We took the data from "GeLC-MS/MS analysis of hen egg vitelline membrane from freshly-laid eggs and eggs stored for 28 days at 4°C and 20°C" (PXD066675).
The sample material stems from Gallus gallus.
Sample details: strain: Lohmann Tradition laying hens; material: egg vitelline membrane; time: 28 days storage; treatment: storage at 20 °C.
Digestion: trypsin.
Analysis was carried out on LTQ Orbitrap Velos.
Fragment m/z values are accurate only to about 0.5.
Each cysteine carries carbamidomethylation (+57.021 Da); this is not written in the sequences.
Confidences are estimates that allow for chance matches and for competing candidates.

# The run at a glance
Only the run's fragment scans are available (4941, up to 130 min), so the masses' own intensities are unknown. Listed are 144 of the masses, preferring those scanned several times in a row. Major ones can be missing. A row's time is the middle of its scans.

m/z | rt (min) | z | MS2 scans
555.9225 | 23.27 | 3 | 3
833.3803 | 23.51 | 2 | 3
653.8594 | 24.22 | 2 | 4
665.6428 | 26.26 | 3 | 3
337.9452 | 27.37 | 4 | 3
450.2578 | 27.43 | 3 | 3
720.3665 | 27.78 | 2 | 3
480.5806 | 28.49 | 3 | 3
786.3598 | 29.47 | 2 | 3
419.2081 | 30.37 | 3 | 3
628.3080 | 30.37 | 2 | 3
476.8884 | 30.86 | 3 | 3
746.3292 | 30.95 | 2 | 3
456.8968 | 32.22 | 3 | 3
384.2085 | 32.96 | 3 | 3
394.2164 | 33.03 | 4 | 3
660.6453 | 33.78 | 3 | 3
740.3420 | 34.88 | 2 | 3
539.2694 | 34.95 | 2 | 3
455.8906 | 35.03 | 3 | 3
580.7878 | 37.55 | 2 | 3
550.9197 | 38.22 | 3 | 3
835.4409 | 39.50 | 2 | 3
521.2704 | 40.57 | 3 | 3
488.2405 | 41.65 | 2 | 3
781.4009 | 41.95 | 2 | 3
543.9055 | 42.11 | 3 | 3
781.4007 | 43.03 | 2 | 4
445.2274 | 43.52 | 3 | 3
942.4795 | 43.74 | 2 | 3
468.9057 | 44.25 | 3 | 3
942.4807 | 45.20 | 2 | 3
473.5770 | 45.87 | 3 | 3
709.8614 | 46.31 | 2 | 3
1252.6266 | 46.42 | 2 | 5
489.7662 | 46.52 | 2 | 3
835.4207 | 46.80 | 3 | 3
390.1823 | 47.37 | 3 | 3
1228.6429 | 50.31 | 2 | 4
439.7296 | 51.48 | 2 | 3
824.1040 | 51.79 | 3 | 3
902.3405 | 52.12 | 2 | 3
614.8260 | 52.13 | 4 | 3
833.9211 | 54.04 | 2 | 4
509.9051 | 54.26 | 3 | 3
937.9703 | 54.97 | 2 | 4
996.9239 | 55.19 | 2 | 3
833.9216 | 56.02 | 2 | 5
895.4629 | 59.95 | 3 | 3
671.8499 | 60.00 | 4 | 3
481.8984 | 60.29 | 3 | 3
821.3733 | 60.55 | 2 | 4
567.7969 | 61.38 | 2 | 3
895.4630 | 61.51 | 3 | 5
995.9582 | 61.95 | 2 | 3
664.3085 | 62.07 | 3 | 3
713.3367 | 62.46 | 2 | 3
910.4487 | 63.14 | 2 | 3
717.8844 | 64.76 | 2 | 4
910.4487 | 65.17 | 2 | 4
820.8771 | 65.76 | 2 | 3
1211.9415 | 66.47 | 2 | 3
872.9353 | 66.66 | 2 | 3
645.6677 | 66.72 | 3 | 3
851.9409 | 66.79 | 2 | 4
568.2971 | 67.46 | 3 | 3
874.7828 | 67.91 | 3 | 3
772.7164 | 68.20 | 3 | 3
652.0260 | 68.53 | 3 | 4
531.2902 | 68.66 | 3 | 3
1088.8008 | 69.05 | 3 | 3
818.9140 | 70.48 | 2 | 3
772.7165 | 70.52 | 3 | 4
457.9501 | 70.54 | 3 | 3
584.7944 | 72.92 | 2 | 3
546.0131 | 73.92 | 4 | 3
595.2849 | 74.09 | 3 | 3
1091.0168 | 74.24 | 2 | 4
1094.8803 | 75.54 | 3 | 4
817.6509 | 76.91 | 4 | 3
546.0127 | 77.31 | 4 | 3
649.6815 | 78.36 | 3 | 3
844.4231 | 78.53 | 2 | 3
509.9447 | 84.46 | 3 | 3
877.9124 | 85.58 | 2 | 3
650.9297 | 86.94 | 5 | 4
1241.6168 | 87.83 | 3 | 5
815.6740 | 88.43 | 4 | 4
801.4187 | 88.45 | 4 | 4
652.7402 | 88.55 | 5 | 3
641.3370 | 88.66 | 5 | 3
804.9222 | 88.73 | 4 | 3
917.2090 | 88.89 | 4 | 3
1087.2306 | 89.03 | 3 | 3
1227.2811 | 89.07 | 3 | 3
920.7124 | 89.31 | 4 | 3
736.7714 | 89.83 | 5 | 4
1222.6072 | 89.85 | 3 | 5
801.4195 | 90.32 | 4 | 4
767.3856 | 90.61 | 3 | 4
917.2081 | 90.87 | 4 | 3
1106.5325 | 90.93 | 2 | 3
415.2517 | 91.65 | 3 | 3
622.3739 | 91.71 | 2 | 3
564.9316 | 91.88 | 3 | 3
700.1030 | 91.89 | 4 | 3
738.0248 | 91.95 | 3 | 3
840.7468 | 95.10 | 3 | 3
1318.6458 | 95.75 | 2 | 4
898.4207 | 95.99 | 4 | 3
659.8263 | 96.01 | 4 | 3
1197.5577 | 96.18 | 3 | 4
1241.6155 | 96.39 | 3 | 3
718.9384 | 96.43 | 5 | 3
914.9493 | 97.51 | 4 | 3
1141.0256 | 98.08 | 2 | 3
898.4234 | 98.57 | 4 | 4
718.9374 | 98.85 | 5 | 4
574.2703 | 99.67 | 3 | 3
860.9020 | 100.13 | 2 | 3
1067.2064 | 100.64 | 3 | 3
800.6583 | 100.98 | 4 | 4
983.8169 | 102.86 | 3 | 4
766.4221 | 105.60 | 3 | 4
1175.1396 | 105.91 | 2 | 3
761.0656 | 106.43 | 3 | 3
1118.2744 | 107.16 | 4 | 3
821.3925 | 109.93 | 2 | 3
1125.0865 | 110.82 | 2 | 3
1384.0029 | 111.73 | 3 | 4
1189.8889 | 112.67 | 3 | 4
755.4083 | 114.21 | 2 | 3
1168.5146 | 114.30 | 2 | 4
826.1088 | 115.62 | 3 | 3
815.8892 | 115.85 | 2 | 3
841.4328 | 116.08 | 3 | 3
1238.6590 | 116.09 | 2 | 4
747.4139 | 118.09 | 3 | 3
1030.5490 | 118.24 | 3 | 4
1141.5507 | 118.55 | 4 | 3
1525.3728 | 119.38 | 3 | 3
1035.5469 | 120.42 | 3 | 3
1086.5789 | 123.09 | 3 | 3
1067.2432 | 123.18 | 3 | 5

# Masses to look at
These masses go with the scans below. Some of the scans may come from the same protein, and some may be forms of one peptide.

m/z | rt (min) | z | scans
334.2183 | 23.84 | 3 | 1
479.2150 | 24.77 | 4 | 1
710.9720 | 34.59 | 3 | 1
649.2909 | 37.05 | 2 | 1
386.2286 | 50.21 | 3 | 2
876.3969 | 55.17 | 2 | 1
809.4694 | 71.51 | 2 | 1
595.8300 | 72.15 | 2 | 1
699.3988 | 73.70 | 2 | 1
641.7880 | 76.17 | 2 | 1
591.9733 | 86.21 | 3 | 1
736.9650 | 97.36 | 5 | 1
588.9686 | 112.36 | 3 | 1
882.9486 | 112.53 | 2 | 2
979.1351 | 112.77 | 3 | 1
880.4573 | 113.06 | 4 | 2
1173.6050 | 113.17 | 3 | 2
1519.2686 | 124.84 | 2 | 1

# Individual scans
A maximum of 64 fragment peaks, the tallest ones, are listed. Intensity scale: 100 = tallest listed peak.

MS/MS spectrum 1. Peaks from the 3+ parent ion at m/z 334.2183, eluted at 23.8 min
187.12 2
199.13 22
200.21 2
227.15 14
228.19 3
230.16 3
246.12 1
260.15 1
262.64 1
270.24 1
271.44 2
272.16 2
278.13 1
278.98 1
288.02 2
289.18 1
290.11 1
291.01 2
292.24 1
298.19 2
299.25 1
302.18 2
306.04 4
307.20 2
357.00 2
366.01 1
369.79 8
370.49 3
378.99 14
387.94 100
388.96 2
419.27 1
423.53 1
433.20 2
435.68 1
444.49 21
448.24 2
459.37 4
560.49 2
Interpretation: LLLTTP[Oxidation]AKK (tentative, 50%)
Fragment assignments:
187.12 2 unassigned
199.13 22 a2
200.21 2 unassigned
227.15 14 b2
228.19 3 unassigned
230.16 3 y4^2+
246.12 1 unassigned
260.15 1 unassigned
262.64 1 unassigned
270.24 1 unassigned
271.44 2 unassigned
272.16 2 unassigned
278.13 1 unassigned
278.98 1 unassigned
288.02 2 unassigned
289.18 1 unassigned
290.11 1 unassigned
291.01 2 unassigned
292.24 1 unassigned
298.19 2 unassigned
299.25 1 unassigned
302.18 2 unassigned
306.04 4 unassigned
307.20 2 unassigned
357.00 2 unassigned
366.01 1 unassigned
369.79 8 unassigned
370.49 3 unassigned
378.99 14 y7-H2O^2+
387.94 100 y7^2+
388.96 2 unassigned
419.27 1 unassigned
423.53 1 unassigned
433.20 2 unassigned
435.68 1 unassigned
444.49 21 y8^2+
448.24 2 unassigned
459.37 4 y4
560.49 2 unassigned

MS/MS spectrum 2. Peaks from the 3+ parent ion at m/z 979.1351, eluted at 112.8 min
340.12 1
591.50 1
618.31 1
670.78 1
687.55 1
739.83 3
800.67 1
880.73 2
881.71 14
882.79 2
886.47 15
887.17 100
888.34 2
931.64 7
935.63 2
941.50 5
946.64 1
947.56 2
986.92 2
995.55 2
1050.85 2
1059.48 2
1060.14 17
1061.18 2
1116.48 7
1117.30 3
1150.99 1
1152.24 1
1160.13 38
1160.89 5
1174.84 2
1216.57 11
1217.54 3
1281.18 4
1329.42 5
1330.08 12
Interpretation: DYPEISIEQVGQVVQCDVHYGLVCK (fairly confident, 90%)
Fragment assignments:
340.12 1 unassigned
591.50 1 unassigned
618.31 1 b5
670.78 1 unassigned
687.55 1 unassigned
739.83 3 y12^2+
800.67 1 unassigned
880.73 2 unassigned
881.71 14 y15^2+
882.79 2 unassigned
886.47 15 y23^3+
887.17 100 unassigned
888.34 2 unassigned
931.64 7 unassigned
935.63 2 unassigned
941.50 5 unassigned
946.64 1 unassigned
947.56 2 unassigned
986.92 2 unassigned
995.55 2 unassigned
1050.85 2 unassigned
1059.48 2 unassigned
1060.14 17 unassigned
1061.18 2 unassigned
1116.48 7 y19^2+
1117.30 3 unassigned
1150.99 1 unassigned
1152.24 1 unassigned
1160.13 38 unassigned
1160.89 5 unassigned
1174.84 2 unassigned
1216.57 11 y21^2+
1217.54 3 unassigned
1281.18 4 unassigned
1329.42 5 y23^2+
1330.08 12 unassigned

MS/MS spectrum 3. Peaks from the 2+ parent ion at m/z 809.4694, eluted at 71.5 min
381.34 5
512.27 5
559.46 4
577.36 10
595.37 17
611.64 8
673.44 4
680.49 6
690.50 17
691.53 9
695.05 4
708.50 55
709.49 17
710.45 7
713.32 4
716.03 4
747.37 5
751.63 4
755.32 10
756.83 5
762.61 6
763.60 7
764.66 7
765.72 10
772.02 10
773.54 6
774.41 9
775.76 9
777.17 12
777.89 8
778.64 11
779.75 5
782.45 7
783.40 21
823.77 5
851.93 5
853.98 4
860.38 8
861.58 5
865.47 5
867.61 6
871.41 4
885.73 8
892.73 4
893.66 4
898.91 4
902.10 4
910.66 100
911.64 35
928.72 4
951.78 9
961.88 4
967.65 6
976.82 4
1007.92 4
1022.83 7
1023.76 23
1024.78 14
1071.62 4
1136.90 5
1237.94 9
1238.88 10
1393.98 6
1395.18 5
Interpretation: SHGVTIIPPLQNTLK (confident, 99%)
Fragment assignments:
381.34 5 b4
512.27 5 unassigned
559.46 4 unassigned
577.36 10 b6-H2O
595.37 17 b6
611.64 8 unassigned
673.44 4 unassigned
680.49 6 unassigned
690.50 17 b7-H2O
691.53 9 b7-H2O isotope
695.05 4 unassigned
708.50 55 b7
709.49 17 b7 isotope
710.45 7 unassigned
713.32 4 unassigned
716.03 4 unassigned
747.37 5 unassigned
751.63 4 unassigned
755.32 10 unassigned
756.83 5 unassigned
762.61 6 unassigned
763.60 7 unassigned
764.66 7 unassigned
765.72 10 unassigned
772.02 10 unassigned
773.54 6 unassigned
774.41 9 unassigned
775.76 9 unassigned
777.17 12 unassigned
777.89 8 unassigned
778.64 11 unassigned
779.75 5 unassigned
782.45 7 unassigned
783.40 21 unassigned
823.77 5 unassigned
851.93 5 unassigned
853.98 4 unassigned
860.38 8 unassigned
861.58 5 unassigned
865.47 5 unassigned
867.61 6 unassigned
871.41 4 unassigned
885.73 8 unassigned
892.73 4 y8-H2O
893.66 4 y8-NH3
898.91 4 unassigned
902.10 4 unassigned
910.66 100 y8
911.64 35 y8 isotope
928.72 4 unassigned
951.78 9 unassigned
961.88 4 unassigned
967.65 6 unassigned
976.82 4 unassigned
1007.92 4 unassigned
1022.83 7 unassigned
1023.76 23 y9
1024.78 14 y9 isotope
1071.62 4 unassigned
1136.90 5 y10
1237.94 9 y11
1238.88 10 unassigned
1393.98 6 y13
1395.18 5 y13 isotope

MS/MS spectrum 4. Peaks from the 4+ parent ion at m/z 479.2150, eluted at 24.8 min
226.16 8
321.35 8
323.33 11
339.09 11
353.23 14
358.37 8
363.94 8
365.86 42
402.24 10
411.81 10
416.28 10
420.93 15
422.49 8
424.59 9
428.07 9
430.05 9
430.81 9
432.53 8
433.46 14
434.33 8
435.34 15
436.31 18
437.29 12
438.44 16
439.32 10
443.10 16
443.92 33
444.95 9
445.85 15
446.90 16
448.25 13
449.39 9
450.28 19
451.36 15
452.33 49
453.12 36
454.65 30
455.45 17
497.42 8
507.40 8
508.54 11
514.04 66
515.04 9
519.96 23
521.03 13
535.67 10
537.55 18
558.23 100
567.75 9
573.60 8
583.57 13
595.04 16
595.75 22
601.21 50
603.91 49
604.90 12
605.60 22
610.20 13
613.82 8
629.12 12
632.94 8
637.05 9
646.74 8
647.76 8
Interpretation: NQDQHGSFKM[Oxidation]CLNYR (leaning, 80%)
Fragment assignments:
226.16 8 unassigned
321.35 8 unassigned
323.33 11 unassigned
339.09 11 unassigned
353.23 14 unassigned
358.37 8 b3
363.94 8 unassigned
365.86 42 unassigned
402.24 10 unassigned
411.81 10 unassigned
416.28 10 unassigned
420.93 15 unassigned
422.49 8 unassigned
424.59 9 unassigned
428.07 9 unassigned
430.05 9 unassigned
430.81 9 unassigned
432.53 8 unassigned
433.46 14 unassigned
434.33 8 unassigned
435.34 15 unassigned
436.31 18 unassigned
437.29 12 unassigned
438.44 16 unassigned
439.32 10 unassigned
443.10 16 unassigned
443.92 33 unassigned
444.95 9 unassigned
445.85 15 unassigned
446.90 16 unassigned
448.25 13 unassigned
449.39 9 unassigned
450.28 19 unassigned
451.36 15 unassigned
452.33 49 y3
453.12 36 unassigned
454.65 30 unassigned
455.45 17 unassigned
497.42 8 unassigned
507.40 8 unassigned
508.54 11 unassigned
514.04 66 unassigned
515.04 9 unassigned
519.96 23 unassigned
521.03 13 unassigned
535.67 10 unassigned
537.55 18 unassigned
558.23 100 y13^3+
567.75 9 unassigned
573.60 8 unassigned
583.57 13 unassigned
595.04 16 unassigned
595.75 22 unassigned
601.21 50 unassigned
603.91 49 unassigned
604.90 12 unassigned
605.60 22 unassigned
610.20 13 unassigned
613.82 8 unassigned
629.12 12 unassigned
632.94 8 unassigned
637.05 9 unassigned
646.74 8 unassigned
647.76 8 unassigned

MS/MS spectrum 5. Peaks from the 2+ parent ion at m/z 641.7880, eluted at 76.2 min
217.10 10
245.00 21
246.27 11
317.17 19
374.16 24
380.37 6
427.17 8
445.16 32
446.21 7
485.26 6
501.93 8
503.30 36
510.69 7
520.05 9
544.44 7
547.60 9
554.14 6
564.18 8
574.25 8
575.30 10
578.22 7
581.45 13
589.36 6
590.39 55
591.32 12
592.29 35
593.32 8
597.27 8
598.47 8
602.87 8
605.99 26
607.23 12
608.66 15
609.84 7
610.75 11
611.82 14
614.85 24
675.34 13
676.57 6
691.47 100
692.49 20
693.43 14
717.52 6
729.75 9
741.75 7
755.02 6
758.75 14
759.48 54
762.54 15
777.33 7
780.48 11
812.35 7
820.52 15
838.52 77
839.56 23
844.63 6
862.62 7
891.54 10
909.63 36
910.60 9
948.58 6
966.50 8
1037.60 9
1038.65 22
Interpretation: DEEAFTSWAAR (confident, 99%)
Fragment assignments:
217.10 10 a2
245.00 21 b2
246.27 11 y2
317.17 19 y3
374.16 24 b3
380.37 6 unassigned
427.17 8 b4-H2O
445.16 32 b4
446.21 7 b4 isotope
485.26 6 y4-H2O
501.93 8 unassigned
503.30 36 y4
510.69 7 unassigned
520.05 9 y9^2+
544.44 7 unassigned
547.60 9 unassigned
554.14 6 unassigned
564.18 8 unassigned
574.25 8 b5-H2O
575.30 10 unassigned
578.22 7 unassigned
581.45 13 unassigned
589.36 6 unassigned
590.39 55 y5
591.32 12 y5 isotope
592.29 35 b5
593.32 8 b5 isotope
597.27 8 unassigned
598.47 8 unassigned
602.87 8 unassigned
605.99 26 unassigned
607.23 12 unassigned
608.66 15 unassigned
609.84 7 unassigned
610.75 11 unassigned
611.82 14 unassigned
614.85 24 unassigned
675.34 13 b6-H2O
676.57 6 unassigned
691.47 100 y6
692.49 20 y6 isotope
693.43 14 unassigned
717.52 6 unassigned
729.75 9 unassigned
741.75 7 unassigned
755.02 6 unassigned
758.75 14 unassigned
759.48 54 unassigned
762.54 15 unassigned
777.33 7 unassigned
780.48 11 b7
812.35 7 unassigned
820.52 15 y7-H2O
838.52 77 y7
839.56 23 y7 isotope
844.63 6 unassigned
862.62 7 unassigned
891.54 10 y8-H2O
909.63 36 y8
910.60 9 y8 isotope
948.58 6 b8-H2O
966.50 8 b8
1037.60 9 b9
1038.65 22 y9

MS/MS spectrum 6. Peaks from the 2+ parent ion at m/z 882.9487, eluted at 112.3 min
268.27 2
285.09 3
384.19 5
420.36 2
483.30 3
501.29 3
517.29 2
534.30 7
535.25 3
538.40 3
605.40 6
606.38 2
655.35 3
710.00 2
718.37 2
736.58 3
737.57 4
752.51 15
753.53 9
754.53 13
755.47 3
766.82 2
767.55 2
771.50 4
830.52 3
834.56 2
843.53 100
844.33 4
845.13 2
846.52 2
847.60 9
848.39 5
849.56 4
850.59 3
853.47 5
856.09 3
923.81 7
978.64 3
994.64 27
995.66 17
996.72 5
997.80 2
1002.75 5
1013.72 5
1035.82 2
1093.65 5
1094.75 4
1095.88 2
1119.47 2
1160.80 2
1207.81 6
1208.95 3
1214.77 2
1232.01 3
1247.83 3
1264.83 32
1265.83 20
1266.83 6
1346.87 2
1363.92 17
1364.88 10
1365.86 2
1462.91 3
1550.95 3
Interpretation: SQSVVGNVLEFANSWK (confident, 99%)
Fragment assignments:
268.27 2 unassigned
285.09 3 unassigned
384.19 5 b4-H2O
420.36 2 y3
483.30 3 b5-H2O
501.29 3 b5
517.29 2 y4-NH3
534.30 7 y4
535.25 3 y4 isotope
538.40 3 unassigned
605.40 6 y5
606.38 2 y5 isotope
655.35 3 b7-NH3
710.00 2 unassigned
718.37 2 unassigned
736.58 3 unassigned
737.57 4 unassigned
752.51 15 y6
753.53 9 unassigned
754.53 13 b8-NH3
755.47 3 b8-NH3 isotope
766.82 2 unassigned
767.55 2 unassigned
771.50 4 b8
830.52 3 unassigned
834.56 2 unassigned
843.53 100 unassigned
844.33 4 unassigned
845.13 2 unassigned
846.52 2 unassigned
847.60 9 unassigned
848.39 5 unassigned
849.56 4 unassigned
850.59 3 unassigned
853.47 5 unassigned
856.09 3 unassigned
923.81 7 unassigned
978.64 3 unassigned
994.64 27 y8
995.66 17 unassigned
996.72 5 unassigned
997.80 2 unassigned
1002.75 5 unassigned
1013.72 5 b10
1035.82 2 unassigned
1093.65 5 y9
1094.75 4 y9 isotope
1095.88 2 unassigned
1119.47 2 unassigned
1160.80 2 b11
1207.81 6 y10
1208.95 3 y10 isotope
1214.77 2 b12-NH3
1232.01 3 unassigned
1247.83 3 y11-NH3
1264.83 32 y11
1265.83 20 y11 isotope
1266.83 6 unassigned
1346.87 2 y12-NH3
1363.92 17 y12
1364.88 10 y12 isotope
1365.86 2 unassigned
1462.91 3 y13
1550.95 3 unassigned

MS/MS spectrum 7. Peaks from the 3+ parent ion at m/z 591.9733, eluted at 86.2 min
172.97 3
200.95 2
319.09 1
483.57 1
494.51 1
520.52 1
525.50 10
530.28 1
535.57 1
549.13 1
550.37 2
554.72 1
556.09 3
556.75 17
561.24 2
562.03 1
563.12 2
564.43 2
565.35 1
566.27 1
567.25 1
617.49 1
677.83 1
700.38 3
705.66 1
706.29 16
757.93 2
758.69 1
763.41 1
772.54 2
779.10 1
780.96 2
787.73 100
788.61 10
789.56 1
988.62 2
Interpretation: SIYGEKFADENFILK (confident, 99%)
Fragment assignments:
172.97 3 a2
200.95 2 b2
319.09 1 unassigned
483.57 1 unassigned
494.51 1 unassigned
520.52 1 unassigned
525.50 10 y13^3+
530.28 1 unassigned
535.57 1 unassigned
549.13 1 unassigned
550.37 2 unassigned
554.72 1 unassigned
556.09 3 unassigned
556.75 17 unassigned
561.24 2 unassigned
562.03 1 unassigned
563.12 2 unassigned
564.43 2 unassigned
565.35 1 unassigned
566.27 1 unassigned
567.25 1 unassigned
617.49 1 unassigned
677.83 1 unassigned
700.38 3 unassigned
705.66 1 unassigned
706.29 16 y12^2+
757.93 2 unassigned
758.69 1 unassigned
763.41 1 unassigned
772.54 2 unassigned
779.10 1 unassigned
780.96 2 unassigned
787.73 100 y13^2+
788.61 10 unassigned
789.56 1 unassigned
988.62 2 unassigned

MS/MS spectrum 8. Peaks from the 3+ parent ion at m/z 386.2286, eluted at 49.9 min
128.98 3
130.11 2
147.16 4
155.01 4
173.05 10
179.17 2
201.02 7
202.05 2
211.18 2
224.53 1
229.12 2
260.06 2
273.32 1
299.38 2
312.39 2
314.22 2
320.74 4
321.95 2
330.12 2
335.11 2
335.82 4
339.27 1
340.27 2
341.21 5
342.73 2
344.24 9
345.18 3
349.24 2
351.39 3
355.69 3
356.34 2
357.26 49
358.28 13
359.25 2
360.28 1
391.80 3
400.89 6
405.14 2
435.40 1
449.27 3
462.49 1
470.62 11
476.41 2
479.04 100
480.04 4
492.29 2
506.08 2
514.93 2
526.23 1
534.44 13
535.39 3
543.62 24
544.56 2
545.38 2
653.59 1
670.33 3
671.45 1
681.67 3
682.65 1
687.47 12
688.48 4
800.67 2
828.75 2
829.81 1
Interpretation: AEKFPNIPLK (confident, 99%)
Fragment assignments:
128.98 3 unassigned
130.11 2 unassigned
147.16 4 y1
155.01 4 unassigned
173.05 10 a2
179.17 2 y3^2+
201.02 7 b2
202.05 2 unassigned
211.18 2 unassigned
224.53 1 unassigned
229.12 2 unassigned
260.06 2 unassigned
273.32 1 unassigned
299.38 2 unassigned
312.39 2 unassigned
314.22 2 unassigned
320.74 4 unassigned
321.95 2 unassigned
330.12 2 unassigned
335.11 2 unassigned
335.82 4 unassigned
339.27 1 unassigned
340.27 2 unassigned
341.21 5 y6^2+
342.73 2 unassigned
344.24 9 b6^2+
345.18 3 unassigned
349.24 2 unassigned
351.39 3 unassigned
355.69 3 unassigned
356.34 2 unassigned
357.26 49 y3
358.28 13 y3 isotope
359.25 2 unassigned
360.28 1 unassigned
391.80 3 unassigned
400.89 6 b7^2+
405.14 2 unassigned
435.40 1 unassigned
449.27 3 b8^2+
462.49 1 unassigned
470.62 11 y4 or y8-NH3^2+
476.41 2 b4
479.04 100 y8^2+
480.04 4 unassigned
492.29 2 unassigned
506.08 2 unassigned
514.93 2 unassigned
526.23 1 unassigned
534.44 13 y9-H2O^2+
535.39 3 unassigned
543.62 24 y9^2+
544.56 2 unassigned
545.38 2 unassigned
653.59 1 unassigned
670.33 3 unassigned
671.45 1 unassigned
681.67 3 y6
682.65 1 y6 isotope
687.47 12 b6
688.48 4 b6 isotope
800.67 2 unassigned
828.75 2 y7
829.81 1 y7 isotope

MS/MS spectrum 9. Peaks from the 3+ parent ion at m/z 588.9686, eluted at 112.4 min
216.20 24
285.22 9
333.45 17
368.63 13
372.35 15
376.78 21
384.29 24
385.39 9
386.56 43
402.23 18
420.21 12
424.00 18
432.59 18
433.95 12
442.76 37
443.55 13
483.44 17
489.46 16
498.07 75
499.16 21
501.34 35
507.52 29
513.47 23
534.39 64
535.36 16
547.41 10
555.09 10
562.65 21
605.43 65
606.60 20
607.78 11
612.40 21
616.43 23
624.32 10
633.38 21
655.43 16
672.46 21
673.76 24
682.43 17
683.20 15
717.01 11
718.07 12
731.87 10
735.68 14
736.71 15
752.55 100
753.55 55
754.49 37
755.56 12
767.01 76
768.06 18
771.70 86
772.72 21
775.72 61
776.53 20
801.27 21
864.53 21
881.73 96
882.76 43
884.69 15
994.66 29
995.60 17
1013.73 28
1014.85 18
Same neutral mass as scan 6, at another charge and at about the same time. Recurring here: that scan's b5, b10, y4, y5, y6 and y8.
Interpretation: SQSVVGNVLEFANSWK (confident, 99%)
Fragment assignments:
216.20 24 b2
285.22 9 b3-H2O
333.45 17 y2
368.63 13 unassigned
372.35 15 unassigned
376.78 21 unassigned
384.29 24 b4-H2O
385.39 9 unassigned
386.56 43 b8^2+
402.23 18 unassigned
420.21 12 unassigned
424.00 18 unassigned
432.59 18 unassigned
433.95 12 unassigned
442.76 37 b9^2+
443.55 13 unassigned
483.44 17 b5-H2O
489.46 16 unassigned
498.07 75 y8^2+
499.16 21 unassigned
501.34 35 b5
507.52 29 b10^2+
513.47 23 unassigned
534.39 64 y4
535.36 16 y4 isotope
547.41 10 y9^2+
555.09 10 unassigned
562.65 21 unassigned
605.43 65 y5
606.60 20 y5 isotope
607.78 11 unassigned
612.40 21 unassigned
616.43 23 b12^2+
624.32 10 unassigned
633.38 21 unassigned
655.43 16 b7-NH3
672.46 21 b7
673.76 24 b13^2+ or y12-H2O^2+
682.43 17 y12^2+
683.20 15 unassigned
717.01 11 b14^2+
718.07 12 unassigned
731.87 10 unassigned
735.68 14 unassigned
736.71 15 unassigned
752.55 100 y6
753.55 55 y6 isotope
754.49 37 unassigned
755.56 12 unassigned
767.01 76 unassigned
768.06 18 unassigned
771.70 86 unassigned
772.72 21 unassigned
775.72 61 y14^2+
776.53 20 unassigned
801.27 21 unassigned
864.53 21 y7-NH3
881.73 96 y7
882.76 43 y7 isotope
884.69 15 b9
994.66 29 y8
995.60 17 y8 isotope
1013.73 28 b10
1014.85 18 b10 isotope

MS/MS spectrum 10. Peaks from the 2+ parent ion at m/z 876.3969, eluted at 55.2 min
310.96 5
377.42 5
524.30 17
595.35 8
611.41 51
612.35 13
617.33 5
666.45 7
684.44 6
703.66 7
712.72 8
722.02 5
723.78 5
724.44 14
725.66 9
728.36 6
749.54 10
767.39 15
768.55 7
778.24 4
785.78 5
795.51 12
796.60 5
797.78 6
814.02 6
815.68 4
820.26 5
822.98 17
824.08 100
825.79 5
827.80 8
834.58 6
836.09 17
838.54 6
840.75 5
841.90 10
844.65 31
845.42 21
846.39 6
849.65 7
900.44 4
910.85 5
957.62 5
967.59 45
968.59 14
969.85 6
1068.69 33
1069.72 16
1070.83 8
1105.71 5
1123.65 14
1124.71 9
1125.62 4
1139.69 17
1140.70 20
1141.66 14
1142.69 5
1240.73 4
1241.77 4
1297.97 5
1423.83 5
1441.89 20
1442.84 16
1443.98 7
Interpretation: YM[Oxidation]SGGTATGDAISFTTR (confident, 99%)
Fragment assignments:
310.96 5 unassigned
377.42 5 y3
524.30 17 y4
595.35 8 b6-H2O
611.41 51 y5
612.35 13 y5 isotope
617.33 5 unassigned
666.45 7 b7-H2O
684.44 6 b7
703.66 7 unassigned
712.72 8 unassigned
722.02 5 unassigned
723.78 5 unassigned
724.44 14 y6
725.66 9 unassigned
728.36 6 unassigned
749.54 10 unassigned
767.39 15 b8-H2O
768.55 7 b8-H2O isotope
778.24 4 unassigned
785.78 5 unassigned
795.51 12 y7
796.60 5 y7 isotope
797.78 6 unassigned
814.02 6 unassigned
815.68 4 unassigned
820.26 5 unassigned
822.98 17 unassigned
824.08 100 unassigned
825.79 5 unassigned
827.80 8 unassigned
834.58 6 unassigned
836.09 17 unassigned
838.54 6 unassigned
840.75 5 unassigned
841.90 10 unassigned
844.65 31 unassigned
845.42 21 unassigned
846.39 6 unassigned
849.65 7 unassigned
900.44 4 unassigned
910.85 5 unassigned
957.62 5 b10
967.59 45 y9
968.59 14 y9 isotope
969.85 6 unassigned
1068.69 33 y10
1069.72 16 y10 isotope
1070.83 8 unassigned
1105.71 5 unassigned
1123.65 14 b12-H2O
1124.71 9 b12-H2O isotope
1125.62 4 unassigned
1139.69 17 y11
1140.70 20 unassigned
1141.66 14 unassigned
1142.69 5 unassigned
1240.73 4 y12
1241.77 4 unassigned
1297.97 5 unassigned
1423.83 5 y15-H2O
1441.89 20 y15
1442.84 16 y15 isotope
1443.98 7 unassigned

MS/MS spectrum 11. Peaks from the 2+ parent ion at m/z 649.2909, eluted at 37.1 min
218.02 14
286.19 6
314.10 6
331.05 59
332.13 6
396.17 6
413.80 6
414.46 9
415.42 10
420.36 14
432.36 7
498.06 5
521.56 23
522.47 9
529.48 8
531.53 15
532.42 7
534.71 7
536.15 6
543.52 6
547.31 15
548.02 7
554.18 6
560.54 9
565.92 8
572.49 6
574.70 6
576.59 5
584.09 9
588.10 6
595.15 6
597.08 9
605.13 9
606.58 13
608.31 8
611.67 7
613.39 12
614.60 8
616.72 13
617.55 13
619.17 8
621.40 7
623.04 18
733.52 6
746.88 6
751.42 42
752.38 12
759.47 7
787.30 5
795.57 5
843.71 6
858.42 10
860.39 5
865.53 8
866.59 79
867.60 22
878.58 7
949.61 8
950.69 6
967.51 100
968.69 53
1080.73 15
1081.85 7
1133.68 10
Interpretation: CGLTDTETCLK (confident, 99%)
Fragment assignments:
218.02 14 b2
286.19 6 unassigned
314.10 6 unassigned
331.05 59 b3
332.13 6 unassigned
396.17 6 unassigned
413.80 6 unassigned
414.46 9 b4-H2O
415.42 10 unassigned
420.36 14 y3
432.36 7 b4
498.06 5 unassigned
521.56 23 y4
522.47 9 y4 isotope
529.48 8 unassigned
531.53 15 unassigned
532.42 7 unassigned
534.71 7 unassigned
536.15 6 unassigned
543.52 6 unassigned
547.31 15 b5
548.02 7 unassigned
554.18 6 unassigned
560.54 9 y10-H2O^2+
565.92 8 unassigned
572.49 6 unassigned
574.70 6 unassigned
576.59 5 unassigned
584.09 9 unassigned
588.10 6 unassigned
595.15 6 unassigned
597.08 9 unassigned
605.13 9 unassigned
606.58 13 unassigned
608.31 8 unassigned
611.67 7 unassigned
613.39 12 unassigned
614.60 8 unassigned
616.72 13 unassigned
617.55 13 unassigned
619.17 8 unassigned
621.40 7 unassigned
623.04 18 unassigned
733.52 6 y6-H2O
746.88 6 unassigned
751.42 42 y6
752.38 12 y6 isotope
759.47 7 b7-H2O
787.30 5 unassigned
795.57 5 unassigned
843.71 6 unassigned
858.42 10 unassigned
860.39 5 b8-H2O
865.53 8 unassigned
866.59 79 y7
867.60 22 y7 isotope
878.58 7 b8
949.61 8 unassigned
950.69 6 unassigned
967.51 100 y8
968.69 53 y8 isotope
1080.73 15 y9
1081.85 7 y9 isotope
1133.68 10 b10-H2O

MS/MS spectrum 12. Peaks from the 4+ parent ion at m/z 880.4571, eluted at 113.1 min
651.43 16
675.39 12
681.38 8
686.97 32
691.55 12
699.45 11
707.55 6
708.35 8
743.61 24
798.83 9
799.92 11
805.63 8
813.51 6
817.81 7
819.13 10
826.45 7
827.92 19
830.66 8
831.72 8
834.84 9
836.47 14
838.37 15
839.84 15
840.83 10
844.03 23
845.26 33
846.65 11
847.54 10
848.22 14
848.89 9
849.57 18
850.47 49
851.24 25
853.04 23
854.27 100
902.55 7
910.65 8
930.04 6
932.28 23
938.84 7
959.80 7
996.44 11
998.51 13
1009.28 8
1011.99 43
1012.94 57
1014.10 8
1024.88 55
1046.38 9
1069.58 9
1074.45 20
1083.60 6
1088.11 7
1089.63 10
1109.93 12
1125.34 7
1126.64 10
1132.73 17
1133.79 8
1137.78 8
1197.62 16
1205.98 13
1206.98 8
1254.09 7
Interpretation: AAVAASDLNSLLESEGQYTLLAPTNEAFEKIPR (fairly confident, 90%)
Fragment assignments:
651.43 16 unassigned
675.39 12 unassigned
681.38 8 b8-H2O
686.97 32 y12^2+
691.55 12 unassigned
699.45 11 b8
707.55 6 unassigned
708.35 8 unassigned
743.61 24 y13^2+
798.83 9 unassigned
799.92 11 unassigned
805.63 8 unassigned
813.51 6 b9
817.81 7 unassigned
819.13 10 unassigned
826.45 7 unassigned
827.92 19 unassigned
830.66 8 unassigned
831.72 8 unassigned
834.84 9 unassigned
836.47 14 unassigned
838.37 15 unassigned
839.84 15 unassigned
840.83 10 unassigned
844.03 23 unassigned
845.26 33 unassigned
846.65 11 unassigned
847.54 10 unassigned
848.22 14 unassigned
848.89 9 unassigned
849.57 18 unassigned
850.47 49 y15^2+
851.24 25 unassigned
853.04 23 unassigned
854.27 100 unassigned
902.55 7 unassigned
910.65 8 b18^2+
930.04 6 unassigned
932.28 23 y16^2+
938.84 7 unassigned
959.80 7 unassigned
996.44 11 b11-NH3 or y17^2+
998.51 13 unassigned
1009.28 8 unassigned
1011.99 43 unassigned
1012.94 57 unassigned
1014.10 8 unassigned
1024.88 55 y18^2+
1046.38 9 unassigned
1069.58 9 unassigned
1074.45 20 unassigned
1083.60 6 unassigned
1088.11 7 unassigned
1089.63 10 unassigned
1109.93 12 unassigned
1125.34 7 unassigned
1126.64 10 b12
1132.73 17 y20^2+
1133.79 8 unassigned
1137.78 8 unassigned
1197.62 16 unassigned
1205.98 13 unassigned
1206.98 8 unassigned
1254.09 7 unassigned

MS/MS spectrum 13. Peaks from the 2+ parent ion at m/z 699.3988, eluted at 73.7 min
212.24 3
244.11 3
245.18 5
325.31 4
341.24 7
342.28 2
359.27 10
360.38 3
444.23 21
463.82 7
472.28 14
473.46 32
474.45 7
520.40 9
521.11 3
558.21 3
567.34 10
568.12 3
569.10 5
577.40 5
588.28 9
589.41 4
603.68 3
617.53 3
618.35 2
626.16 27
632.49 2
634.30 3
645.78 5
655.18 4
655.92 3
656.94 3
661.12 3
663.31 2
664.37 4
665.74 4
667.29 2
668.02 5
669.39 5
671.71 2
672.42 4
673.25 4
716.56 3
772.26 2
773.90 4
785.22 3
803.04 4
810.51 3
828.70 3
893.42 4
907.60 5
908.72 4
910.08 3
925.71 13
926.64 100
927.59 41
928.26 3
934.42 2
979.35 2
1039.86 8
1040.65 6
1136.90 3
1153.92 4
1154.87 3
Interpretation: FPNIPLKDLGQR (confident, 99%)
Fragment assignments:
212.24 3 unassigned
244.11 3 unassigned
245.18 5 b2
325.31 4 unassigned
341.24 7 b3-H2O
342.28 2 unassigned
359.27 10 b3
360.38 3 unassigned
444.23 21 a4
463.82 7 unassigned
472.28 14 b4
473.46 32 y4
474.45 7 y4 isotope
520.40 9 y9^2+
521.11 3 unassigned
558.21 3 unassigned
567.34 10 unassigned
568.12 3 unassigned
569.10 5 unassigned
577.40 5 unassigned
588.28 9 y5
589.41 4 y5 isotope
603.68 3 unassigned
617.53 3 unassigned
618.35 2 unassigned
626.16 27 y11^2+
632.49 2 unassigned
634.30 3 unassigned
645.78 5 unassigned
655.18 4 unassigned
655.92 3 unassigned
656.94 3 unassigned
661.12 3 unassigned
663.31 2 unassigned
664.37 4 unassigned
665.74 4 unassigned
667.29 2 unassigned
668.02 5 unassigned
669.39 5 unassigned
671.71 2 unassigned
672.42 4 unassigned
673.25 4 unassigned
716.56 3 y6
772.26 2 unassigned
773.90 4 unassigned
785.22 3 unassigned
803.04 4 unassigned
810.51 3 b7
828.70 3 unassigned
893.42 4 unassigned
907.60 5 b8-H2O
908.72 4 unassigned
910.08 3 unassigned
925.71 13 b8
926.64 100 y8
927.59 41 y8 isotope
928.26 3 unassigned
934.42 2 unassigned
979.35 2 unassigned
1039.86 8 y9
1040.65 6 unassigned
1136.90 3 unassigned
1153.92 4 unassigned
1154.87 3 unassigned

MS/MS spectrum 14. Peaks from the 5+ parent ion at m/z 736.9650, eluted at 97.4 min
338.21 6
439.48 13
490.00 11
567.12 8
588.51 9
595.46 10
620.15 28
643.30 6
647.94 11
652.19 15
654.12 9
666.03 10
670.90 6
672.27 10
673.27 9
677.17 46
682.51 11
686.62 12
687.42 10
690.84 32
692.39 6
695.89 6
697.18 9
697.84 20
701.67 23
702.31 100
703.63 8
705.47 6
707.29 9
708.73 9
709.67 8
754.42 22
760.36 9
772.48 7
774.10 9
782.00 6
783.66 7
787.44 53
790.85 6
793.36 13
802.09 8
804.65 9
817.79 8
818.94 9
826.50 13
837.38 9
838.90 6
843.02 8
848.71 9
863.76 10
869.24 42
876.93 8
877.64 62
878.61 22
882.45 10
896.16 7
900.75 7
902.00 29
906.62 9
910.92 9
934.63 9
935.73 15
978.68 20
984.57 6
Interpretation: no peptide assigned

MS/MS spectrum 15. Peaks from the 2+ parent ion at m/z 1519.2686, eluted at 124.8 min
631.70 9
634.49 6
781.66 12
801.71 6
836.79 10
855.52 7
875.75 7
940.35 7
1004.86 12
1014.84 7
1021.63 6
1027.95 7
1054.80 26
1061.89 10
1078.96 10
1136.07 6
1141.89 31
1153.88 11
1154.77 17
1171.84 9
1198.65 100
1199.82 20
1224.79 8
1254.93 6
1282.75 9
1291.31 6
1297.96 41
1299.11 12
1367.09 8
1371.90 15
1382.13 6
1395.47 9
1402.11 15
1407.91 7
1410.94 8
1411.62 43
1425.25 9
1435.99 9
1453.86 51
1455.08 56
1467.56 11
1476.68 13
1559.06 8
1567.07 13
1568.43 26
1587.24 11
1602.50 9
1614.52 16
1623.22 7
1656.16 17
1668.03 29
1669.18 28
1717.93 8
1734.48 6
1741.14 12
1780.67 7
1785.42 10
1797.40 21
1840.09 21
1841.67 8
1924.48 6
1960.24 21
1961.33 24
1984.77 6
Interpretation: GCPAALPLANIYETLGVVGSATTQLYSDR (fairly confident, 90%)
Fragment assignments:
631.70 9 unassigned
634.49 6 unassigned
781.66 12 y6
801.71 6 unassigned
836.79 10 unassigned
855.52 7 unassigned
875.75 7 unassigned
940.35 7 unassigned
1004.86 12 unassigned
1014.84 7 unassigned
1021.63 6 unassigned
1027.95 7 unassigned
1054.80 26 y9
1061.89 10 b11-NH3
1078.96 10 b11
1136.07 6 unassigned
1141.89 31 y10
1153.88 11 unassigned
1154.77 17 unassigned
1171.84 9 unassigned
1198.65 100 y11
1199.82 20 y11 isotope
1224.79 8 b12-NH3
1254.93 6 unassigned
1282.75 9 unassigned
1291.31 6 y24^2+
1297.96 41 y12
1299.11 12 y12 isotope
1367.09 8 unassigned
1371.90 15 unassigned
1382.13 6 unassigned
1395.47 9 unassigned
1402.11 15 y27-H2O^2+
1407.91 7 unassigned
1410.94 8 y27^2+
1411.62 43 unassigned
1425.25 9 unassigned
1435.99 9 y14-H2O
1453.86 51 y14
1455.08 56 b14-NH3
1467.56 11 unassigned
1476.68 13 unassigned
1559.06 8 unassigned
1567.07 13 y15
1568.43 26 unassigned
1587.24 11 unassigned
1602.50 9 unassigned
1614.52 16 unassigned
1623.22 7 unassigned
1656.16 17 unassigned
1668.03 29 y16
1669.18 28 y16 isotope
1717.93 8 unassigned
1734.48 6 unassigned
1741.14 12 b17
1780.67 7 unassigned
1785.42 10 unassigned
1797.40 21 unassigned
1840.09 21 b18
1841.67 8 unassigned
1924.48 6 unassigned
1960.24 21 y18
1961.33 24 y18 isotope
1984.77 6 unassigned

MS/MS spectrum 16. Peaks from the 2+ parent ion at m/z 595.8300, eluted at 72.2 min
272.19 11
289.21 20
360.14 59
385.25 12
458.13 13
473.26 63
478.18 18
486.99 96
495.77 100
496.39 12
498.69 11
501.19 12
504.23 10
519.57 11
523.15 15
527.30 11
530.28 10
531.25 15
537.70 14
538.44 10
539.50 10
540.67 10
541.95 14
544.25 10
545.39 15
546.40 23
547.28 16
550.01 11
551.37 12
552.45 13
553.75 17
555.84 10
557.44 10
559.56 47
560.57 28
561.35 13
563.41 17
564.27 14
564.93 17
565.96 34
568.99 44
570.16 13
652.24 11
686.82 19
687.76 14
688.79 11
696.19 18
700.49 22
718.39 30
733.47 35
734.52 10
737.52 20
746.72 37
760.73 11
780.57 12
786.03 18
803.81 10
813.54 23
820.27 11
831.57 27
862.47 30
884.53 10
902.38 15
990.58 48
Interpretation: TVQEFLLANR (confident, 99%)
Fragment assignments:
272.19 11 y2-NH3
289.21 20 y2
360.14 59 y3
385.25 12 unassigned
458.13 13 b4
473.26 63 y4
478.18 18 unassigned
486.99 96 unassigned
495.77 100 y8^2+
496.39 12 unassigned
498.69 11 unassigned
501.19 12 unassigned
504.23 10 unassigned
519.57 11 unassigned
523.15 15 unassigned
527.30 11 unassigned
530.28 10 unassigned
531.25 15 unassigned
537.70 14 unassigned
538.44 10 unassigned
539.50 10 unassigned
540.67 10 unassigned
541.95 14 unassigned
544.25 10 unassigned
545.39 15 y9^2+
546.40 23 unassigned
547.28 16 unassigned
550.01 11 unassigned
551.37 12 unassigned
552.45 13 unassigned
553.75 17 unassigned
555.84 10 unassigned
557.44 10 unassigned
559.56 47 unassigned
560.57 28 unassigned
561.35 13 unassigned
563.41 17 unassigned
564.27 14 unassigned
564.93 17 unassigned
565.96 34 unassigned
568.99 44 unassigned
570.16 13 unassigned
652.24 11 unassigned
686.82 19 unassigned
687.76 14 unassigned
688.79 11 unassigned
696.19 18 unassigned
700.49 22 unassigned
718.39 30 b6
733.47 35 y6
734.52 10 y6 isotope
737.52 20 unassigned
746.72 37 unassigned
760.73 11 unassigned
780.57 12 unassigned
786.03 18 unassigned
803.81 10 unassigned
813.54 23 b7-H2O
820.27 11 unassigned
831.57 27 b7
862.47 30 y7
884.53 10 b8-H2O
902.38 15 unassigned
990.58 48 y8

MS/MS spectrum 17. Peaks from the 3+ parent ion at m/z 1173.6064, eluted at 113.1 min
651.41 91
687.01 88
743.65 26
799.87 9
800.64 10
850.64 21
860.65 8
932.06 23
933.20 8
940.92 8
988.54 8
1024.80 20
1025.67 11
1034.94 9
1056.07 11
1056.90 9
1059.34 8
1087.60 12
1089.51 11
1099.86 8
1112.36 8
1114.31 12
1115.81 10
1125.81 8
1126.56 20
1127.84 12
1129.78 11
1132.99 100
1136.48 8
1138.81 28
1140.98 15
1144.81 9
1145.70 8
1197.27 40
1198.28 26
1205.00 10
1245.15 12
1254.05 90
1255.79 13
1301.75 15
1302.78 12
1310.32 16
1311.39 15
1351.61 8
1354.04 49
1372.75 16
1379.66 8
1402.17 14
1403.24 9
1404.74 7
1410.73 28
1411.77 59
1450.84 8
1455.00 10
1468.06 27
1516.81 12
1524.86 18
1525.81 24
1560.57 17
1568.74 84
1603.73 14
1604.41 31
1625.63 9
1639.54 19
The same neutral mass as scan 12, in a different charge state and at about the same time. Recurring here: that scan's b12, y12^2+, y13^2+, y15^2+, y16^2+, y18^2+ and y20^2+.
Interpretation: AAVAASDLNSLLESEGQYTLLAPTNEAFEKIPR (confident, 99%)
Fragment assignments:
651.41 91 y11^2+
687.01 88 y12^2+
743.65 26 y13^2+
799.87 9 unassigned
800.64 10 unassigned
850.64 21 y15^2+
860.65 8 y7
932.06 23 y16^2+
933.20 8 unassigned
940.92 8 unassigned
988.54 8 unassigned
1024.80 20 y18^2+
1025.67 11 unassigned
1034.94 9 unassigned
1056.07 11 unassigned
1056.90 9 unassigned
1059.34 8 unassigned
1087.60 12 unassigned
1089.51 11 y19^2+
1099.86 8 unassigned
1112.36 8 unassigned
1114.31 12 unassigned
1115.81 10 unassigned
1125.81 8 unassigned
1126.56 20 b12
1127.84 12 unassigned
1129.78 11 unassigned
1132.99 100 y20^2+
1136.48 8 unassigned
1138.81 28 unassigned
1140.98 15 unassigned
1144.81 9 unassigned
1145.70 8 unassigned
1197.27 40 y21^2+
1198.28 26 unassigned
1205.00 10 unassigned
1245.15 12 unassigned
1254.05 90 y22^2+
1255.79 13 b13
1301.75 15 y11
1302.78 12 y11 isotope
1310.32 16 y23^2+
1311.39 15 unassigned
1351.61 8 unassigned
1354.04 49 y24^2+
1372.75 16 y12
1379.66 8 unassigned
1402.17 14 unassigned
1403.24 9 unassigned
1404.74 7 unassigned
1410.73 28 y25^2+
1411.77 59 unassigned
1450.84 8 unassigned
1455.00 10 unassigned
1468.06 27 unassigned
1516.81 12 unassigned
1524.86 18 y27^2+
1525.81 24 unassigned
1560.57 17 unassigned
1568.74 84 y28^2+
1603.73 14 y29^2+
1604.41 31 unassigned
1625.63 9 unassigned
1639.54 19 y30^2+

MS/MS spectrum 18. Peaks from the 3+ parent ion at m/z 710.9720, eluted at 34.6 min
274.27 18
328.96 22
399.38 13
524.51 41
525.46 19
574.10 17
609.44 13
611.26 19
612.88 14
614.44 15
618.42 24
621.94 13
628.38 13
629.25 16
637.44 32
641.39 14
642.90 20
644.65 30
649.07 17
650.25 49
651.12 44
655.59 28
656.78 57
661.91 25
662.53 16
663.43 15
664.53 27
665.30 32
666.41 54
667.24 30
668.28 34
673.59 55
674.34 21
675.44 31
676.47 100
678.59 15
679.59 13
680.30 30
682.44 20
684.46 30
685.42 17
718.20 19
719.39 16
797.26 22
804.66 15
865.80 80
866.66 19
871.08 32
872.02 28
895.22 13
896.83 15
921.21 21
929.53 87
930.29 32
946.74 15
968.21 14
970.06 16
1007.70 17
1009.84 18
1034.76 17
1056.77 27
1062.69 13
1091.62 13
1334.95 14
Interpretation: ICKYDEHECVCIYEGR (confident, 99%)
Fragment assignments:
274.27 18 b2
328.96 22 unassigned
399.38 13 y6^2+
524.51 41 y4
525.46 19 y4 isotope
574.10 17 unassigned
609.44 13 b9-H2O^2+
611.26 19 unassigned
612.88 14 unassigned
614.44 15 unassigned
618.42 24 b9^2+
621.94 13 unassigned
628.38 13 unassigned
629.25 16 unassigned
637.44 32 y5
641.39 14 unassigned
642.90 20 unassigned
644.65 30 unassigned
649.07 17 unassigned
650.25 49 unassigned
651.12 44 unassigned
655.59 28 unassigned
656.78 57 unassigned
661.91 25 y10^2+
662.53 16 unassigned
663.43 15 unassigned
664.53 27 unassigned
665.30 32 unassigned
666.41 54 unassigned
667.24 30 unassigned
668.28 34 b10^2+
673.59 55 y15^3+
674.34 21 unassigned
675.44 31 unassigned
676.47 100 unassigned
678.59 15 unassigned
679.59 13 unassigned
680.30 30 b5
682.44 20 unassigned
684.46 30 unassigned
685.42 17 unassigned
718.20 19 unassigned
719.39 16 unassigned
797.26 22 unassigned
804.66 15 b12^2+
865.80 80 y13^2+
866.66 19 unassigned
871.08 32 unassigned
872.02 28 unassigned
895.22 13 unassigned
896.83 15 y7
921.21 21 unassigned
929.53 87 y14^2+
930.29 32 unassigned
946.74 15 b7
968.21 14 unassigned
970.06 16 b15-H2O^2+
1007.70 17 unassigned
1009.84 18 y15^2+
1034.76 17 unassigned
1056.77 27 y8
1062.69 13 unassigned
1091.62 13 unassigned
1334.95 14 unassigned

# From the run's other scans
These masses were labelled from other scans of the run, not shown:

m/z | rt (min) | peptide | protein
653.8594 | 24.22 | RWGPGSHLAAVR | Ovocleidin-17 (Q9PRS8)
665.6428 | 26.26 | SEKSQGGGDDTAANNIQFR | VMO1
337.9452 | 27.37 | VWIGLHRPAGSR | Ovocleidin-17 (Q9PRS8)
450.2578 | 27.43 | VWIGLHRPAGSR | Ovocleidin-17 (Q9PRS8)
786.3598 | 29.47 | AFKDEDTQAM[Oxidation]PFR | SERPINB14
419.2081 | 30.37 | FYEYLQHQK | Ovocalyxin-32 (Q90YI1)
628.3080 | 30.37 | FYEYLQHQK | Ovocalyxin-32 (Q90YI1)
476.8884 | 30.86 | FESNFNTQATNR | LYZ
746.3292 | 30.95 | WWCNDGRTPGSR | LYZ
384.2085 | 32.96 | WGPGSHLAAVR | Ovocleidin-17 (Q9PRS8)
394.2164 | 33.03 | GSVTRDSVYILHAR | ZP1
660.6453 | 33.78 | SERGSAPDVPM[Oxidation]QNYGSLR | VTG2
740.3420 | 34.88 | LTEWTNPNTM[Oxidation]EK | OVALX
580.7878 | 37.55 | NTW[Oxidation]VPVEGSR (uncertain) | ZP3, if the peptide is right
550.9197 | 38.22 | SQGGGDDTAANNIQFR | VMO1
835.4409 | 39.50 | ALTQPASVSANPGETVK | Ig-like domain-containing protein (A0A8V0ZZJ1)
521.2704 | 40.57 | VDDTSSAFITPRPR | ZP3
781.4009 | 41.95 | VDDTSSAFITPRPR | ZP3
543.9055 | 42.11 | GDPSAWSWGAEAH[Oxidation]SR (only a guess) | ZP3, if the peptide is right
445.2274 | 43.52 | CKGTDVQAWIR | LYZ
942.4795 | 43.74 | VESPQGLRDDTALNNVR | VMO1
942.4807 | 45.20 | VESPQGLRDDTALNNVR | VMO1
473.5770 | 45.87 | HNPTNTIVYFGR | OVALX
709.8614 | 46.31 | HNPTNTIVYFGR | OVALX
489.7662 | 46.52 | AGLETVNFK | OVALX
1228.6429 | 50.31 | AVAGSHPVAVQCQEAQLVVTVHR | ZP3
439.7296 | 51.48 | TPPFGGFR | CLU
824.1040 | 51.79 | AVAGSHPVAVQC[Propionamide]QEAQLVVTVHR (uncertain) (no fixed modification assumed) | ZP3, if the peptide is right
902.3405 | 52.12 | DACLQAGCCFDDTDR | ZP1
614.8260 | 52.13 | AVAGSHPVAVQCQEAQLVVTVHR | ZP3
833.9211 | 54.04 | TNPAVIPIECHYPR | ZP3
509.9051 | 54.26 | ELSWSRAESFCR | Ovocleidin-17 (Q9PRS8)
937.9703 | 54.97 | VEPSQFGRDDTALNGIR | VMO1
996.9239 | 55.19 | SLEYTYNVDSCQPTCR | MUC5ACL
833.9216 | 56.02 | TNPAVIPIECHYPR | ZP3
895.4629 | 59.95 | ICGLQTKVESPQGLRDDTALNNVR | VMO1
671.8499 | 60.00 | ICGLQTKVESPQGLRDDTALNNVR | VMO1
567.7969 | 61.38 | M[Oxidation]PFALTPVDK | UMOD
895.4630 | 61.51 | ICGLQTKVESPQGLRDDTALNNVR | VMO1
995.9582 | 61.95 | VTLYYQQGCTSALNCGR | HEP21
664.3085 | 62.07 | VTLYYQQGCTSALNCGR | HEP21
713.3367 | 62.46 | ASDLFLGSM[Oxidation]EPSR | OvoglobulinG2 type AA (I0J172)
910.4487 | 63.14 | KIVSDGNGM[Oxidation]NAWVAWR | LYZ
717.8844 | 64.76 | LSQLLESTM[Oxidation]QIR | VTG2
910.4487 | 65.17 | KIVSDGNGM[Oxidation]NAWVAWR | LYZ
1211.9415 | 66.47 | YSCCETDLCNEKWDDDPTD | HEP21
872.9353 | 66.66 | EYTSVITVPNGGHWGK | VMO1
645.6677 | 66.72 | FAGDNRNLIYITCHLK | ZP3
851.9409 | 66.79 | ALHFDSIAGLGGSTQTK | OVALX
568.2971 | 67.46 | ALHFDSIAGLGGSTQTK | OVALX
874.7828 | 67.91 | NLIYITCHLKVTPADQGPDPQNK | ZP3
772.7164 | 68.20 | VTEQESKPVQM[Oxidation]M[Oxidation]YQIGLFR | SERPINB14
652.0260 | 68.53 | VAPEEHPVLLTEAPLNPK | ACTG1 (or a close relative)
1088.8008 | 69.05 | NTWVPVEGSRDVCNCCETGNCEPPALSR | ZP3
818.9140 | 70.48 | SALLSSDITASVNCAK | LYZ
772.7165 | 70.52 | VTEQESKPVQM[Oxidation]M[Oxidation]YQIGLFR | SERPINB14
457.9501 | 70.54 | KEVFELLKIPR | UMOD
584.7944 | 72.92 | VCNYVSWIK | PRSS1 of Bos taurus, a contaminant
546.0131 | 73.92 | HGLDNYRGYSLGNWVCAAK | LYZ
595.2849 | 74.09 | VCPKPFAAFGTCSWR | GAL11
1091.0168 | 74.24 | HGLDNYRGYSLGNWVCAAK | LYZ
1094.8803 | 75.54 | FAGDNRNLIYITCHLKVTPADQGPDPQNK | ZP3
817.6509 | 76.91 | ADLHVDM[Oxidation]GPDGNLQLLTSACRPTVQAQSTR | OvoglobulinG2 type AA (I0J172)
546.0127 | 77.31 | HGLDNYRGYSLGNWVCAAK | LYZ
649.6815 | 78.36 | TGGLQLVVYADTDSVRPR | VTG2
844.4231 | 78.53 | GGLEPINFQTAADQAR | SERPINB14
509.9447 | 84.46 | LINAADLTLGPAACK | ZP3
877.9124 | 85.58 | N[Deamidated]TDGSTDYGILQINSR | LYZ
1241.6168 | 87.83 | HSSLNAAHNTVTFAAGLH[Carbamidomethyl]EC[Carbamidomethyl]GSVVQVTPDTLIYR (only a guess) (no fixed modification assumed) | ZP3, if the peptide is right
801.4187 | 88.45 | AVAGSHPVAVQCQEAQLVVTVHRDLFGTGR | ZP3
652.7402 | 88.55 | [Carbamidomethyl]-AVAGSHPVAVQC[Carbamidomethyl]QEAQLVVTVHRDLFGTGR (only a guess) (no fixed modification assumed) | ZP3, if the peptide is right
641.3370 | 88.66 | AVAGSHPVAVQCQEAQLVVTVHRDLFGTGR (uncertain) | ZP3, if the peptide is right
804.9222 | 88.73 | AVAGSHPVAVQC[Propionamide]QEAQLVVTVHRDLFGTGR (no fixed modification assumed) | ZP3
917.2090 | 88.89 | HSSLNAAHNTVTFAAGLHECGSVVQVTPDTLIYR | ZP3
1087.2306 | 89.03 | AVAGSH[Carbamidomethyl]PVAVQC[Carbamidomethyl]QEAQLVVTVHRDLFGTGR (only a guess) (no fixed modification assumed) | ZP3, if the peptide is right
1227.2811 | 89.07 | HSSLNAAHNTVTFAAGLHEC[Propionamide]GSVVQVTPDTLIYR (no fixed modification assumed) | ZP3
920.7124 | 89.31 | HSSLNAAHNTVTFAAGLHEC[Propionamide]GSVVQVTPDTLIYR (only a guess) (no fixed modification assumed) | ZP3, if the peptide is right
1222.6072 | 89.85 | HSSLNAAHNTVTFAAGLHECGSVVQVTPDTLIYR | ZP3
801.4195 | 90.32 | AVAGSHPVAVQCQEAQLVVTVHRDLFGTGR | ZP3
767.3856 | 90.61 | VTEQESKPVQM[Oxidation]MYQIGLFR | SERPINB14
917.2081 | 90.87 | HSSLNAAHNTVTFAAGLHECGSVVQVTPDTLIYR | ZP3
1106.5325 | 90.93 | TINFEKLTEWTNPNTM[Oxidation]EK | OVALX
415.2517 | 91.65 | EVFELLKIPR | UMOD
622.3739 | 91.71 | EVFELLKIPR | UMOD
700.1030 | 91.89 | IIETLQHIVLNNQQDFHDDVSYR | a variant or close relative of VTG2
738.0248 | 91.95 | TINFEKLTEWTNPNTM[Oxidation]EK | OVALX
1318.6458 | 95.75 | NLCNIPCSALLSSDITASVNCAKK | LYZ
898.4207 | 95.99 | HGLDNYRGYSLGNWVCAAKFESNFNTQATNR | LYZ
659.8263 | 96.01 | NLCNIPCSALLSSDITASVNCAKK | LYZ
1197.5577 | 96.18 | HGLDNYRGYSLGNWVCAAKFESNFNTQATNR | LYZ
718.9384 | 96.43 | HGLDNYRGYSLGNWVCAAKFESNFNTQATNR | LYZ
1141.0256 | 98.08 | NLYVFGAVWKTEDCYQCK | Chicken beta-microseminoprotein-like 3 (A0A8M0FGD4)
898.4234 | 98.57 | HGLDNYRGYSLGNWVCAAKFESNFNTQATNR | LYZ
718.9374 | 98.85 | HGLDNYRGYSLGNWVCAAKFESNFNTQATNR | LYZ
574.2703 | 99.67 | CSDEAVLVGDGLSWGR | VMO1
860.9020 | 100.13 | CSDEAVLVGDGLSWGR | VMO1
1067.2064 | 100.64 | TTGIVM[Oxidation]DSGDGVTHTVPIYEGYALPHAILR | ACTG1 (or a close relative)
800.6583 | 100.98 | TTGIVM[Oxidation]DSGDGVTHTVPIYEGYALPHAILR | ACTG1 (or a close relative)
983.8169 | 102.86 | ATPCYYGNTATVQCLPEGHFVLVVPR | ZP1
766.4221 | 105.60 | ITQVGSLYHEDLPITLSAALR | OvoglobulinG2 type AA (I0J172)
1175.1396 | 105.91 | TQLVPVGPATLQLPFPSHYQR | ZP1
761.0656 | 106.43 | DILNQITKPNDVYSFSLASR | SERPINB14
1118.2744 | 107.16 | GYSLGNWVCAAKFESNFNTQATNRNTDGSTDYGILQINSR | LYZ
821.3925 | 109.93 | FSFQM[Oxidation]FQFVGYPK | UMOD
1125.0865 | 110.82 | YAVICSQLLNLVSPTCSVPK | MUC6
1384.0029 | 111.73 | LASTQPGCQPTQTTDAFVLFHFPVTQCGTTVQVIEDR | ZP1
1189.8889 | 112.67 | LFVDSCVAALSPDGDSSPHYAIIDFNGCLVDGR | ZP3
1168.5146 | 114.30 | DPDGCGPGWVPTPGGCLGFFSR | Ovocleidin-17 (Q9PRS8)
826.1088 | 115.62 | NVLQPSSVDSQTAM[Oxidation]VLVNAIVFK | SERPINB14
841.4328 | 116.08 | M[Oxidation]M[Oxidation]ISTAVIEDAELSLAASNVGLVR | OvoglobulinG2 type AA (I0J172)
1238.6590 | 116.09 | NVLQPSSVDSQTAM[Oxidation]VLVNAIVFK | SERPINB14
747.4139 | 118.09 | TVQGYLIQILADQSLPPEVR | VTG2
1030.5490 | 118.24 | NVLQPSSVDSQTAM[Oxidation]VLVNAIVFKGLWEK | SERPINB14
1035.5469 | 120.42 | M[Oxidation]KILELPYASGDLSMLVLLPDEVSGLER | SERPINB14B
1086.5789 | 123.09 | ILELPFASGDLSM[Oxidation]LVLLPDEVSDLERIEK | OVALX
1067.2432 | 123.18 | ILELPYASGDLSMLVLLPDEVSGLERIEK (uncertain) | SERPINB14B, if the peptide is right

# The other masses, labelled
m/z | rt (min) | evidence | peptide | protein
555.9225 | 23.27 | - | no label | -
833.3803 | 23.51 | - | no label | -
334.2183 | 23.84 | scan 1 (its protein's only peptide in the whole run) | LLLTTP[Oxidation]AKK (uncertain) | SLIT1, if the peptide is right (rests on one peptide)
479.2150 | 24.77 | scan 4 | NQDQHGSFKM[Oxidation]CLNYR (uncertain) | MUC5ACL, if the peptide is right
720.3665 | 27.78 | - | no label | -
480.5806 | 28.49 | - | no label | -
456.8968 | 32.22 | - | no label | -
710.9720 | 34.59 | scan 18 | ICKYDEHECVCIYEGR | MUC5ACL
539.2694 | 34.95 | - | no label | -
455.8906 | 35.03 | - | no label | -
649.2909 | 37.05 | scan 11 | CGLTDTETCLK | MUC5ACL
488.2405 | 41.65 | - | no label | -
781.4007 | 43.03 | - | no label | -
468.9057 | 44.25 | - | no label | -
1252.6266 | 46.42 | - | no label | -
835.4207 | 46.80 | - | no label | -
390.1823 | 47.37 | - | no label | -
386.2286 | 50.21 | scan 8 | AEKFPNIPLK | MUC5ACL
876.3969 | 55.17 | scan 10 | YM[Oxidation]SGGTATGDAISFTTR | COCH
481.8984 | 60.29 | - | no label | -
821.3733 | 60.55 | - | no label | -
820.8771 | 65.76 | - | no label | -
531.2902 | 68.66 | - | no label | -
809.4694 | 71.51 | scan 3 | SHGVTIIPPLQNTLK | MUC5ACL
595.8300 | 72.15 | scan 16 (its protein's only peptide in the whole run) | TVQEFLLANR | SLC5A6 (rests on one peptide)
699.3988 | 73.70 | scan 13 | FPNIPLKDLGQR | MUC5ACL
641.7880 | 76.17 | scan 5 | DEEAFTSWAAR | Ovocleidin-17 (Q9PRS8)
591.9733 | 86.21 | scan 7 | SIYGEKFADENFILK | Peptidyl-prolyl cis-trans isomerase (D0EKR3)
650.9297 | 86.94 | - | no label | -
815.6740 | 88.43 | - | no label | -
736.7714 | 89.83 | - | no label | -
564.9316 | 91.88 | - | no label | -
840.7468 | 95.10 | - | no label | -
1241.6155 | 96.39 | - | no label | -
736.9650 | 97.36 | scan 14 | no label | -
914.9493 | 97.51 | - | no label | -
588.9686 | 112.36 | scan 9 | SQSVVGNVLEFANSWK | MUC5ACL
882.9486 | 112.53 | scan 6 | SQSVVGNVLEFANSWK | MUC5ACL
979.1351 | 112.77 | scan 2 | DYPEISIEQVGQVVQCDVHYGLVCK | MUC5ACL
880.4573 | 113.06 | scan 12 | AAVAASDLNSLLESEGQYTLLAPTNEAFEKIPR | TGFBI
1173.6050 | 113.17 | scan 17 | AAVAASDLNSLLESEGQYTLLAPTNEAFEKIPR | TGFBI
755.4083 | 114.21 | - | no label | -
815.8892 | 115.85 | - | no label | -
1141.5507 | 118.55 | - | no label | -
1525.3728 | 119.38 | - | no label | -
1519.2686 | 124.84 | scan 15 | GCPAALPLANIYETLGVVGSATTQLYSDR | TGFBI

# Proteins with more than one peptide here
- Scans 2, 3, 6, 8, 9, 11, 13 and 18: 7 peptides of VWFD domain-containing protein (MUC5ACL, A0A8V0ZNE4). These scans cover residues 56-70, 482-492, 1054-1069, 1263-1278, 1411-1425 and 1953-1977 of its 2139 residues. Scan 4 may belong here too.
- Scans 12, 15 and 17: 2 peptides of Transforming growth factor-beta-induced protein ig-h3 (TGFBI, A0A8V0YG54). These scans cover residues 109-137 and 270-302 of its 700 residues.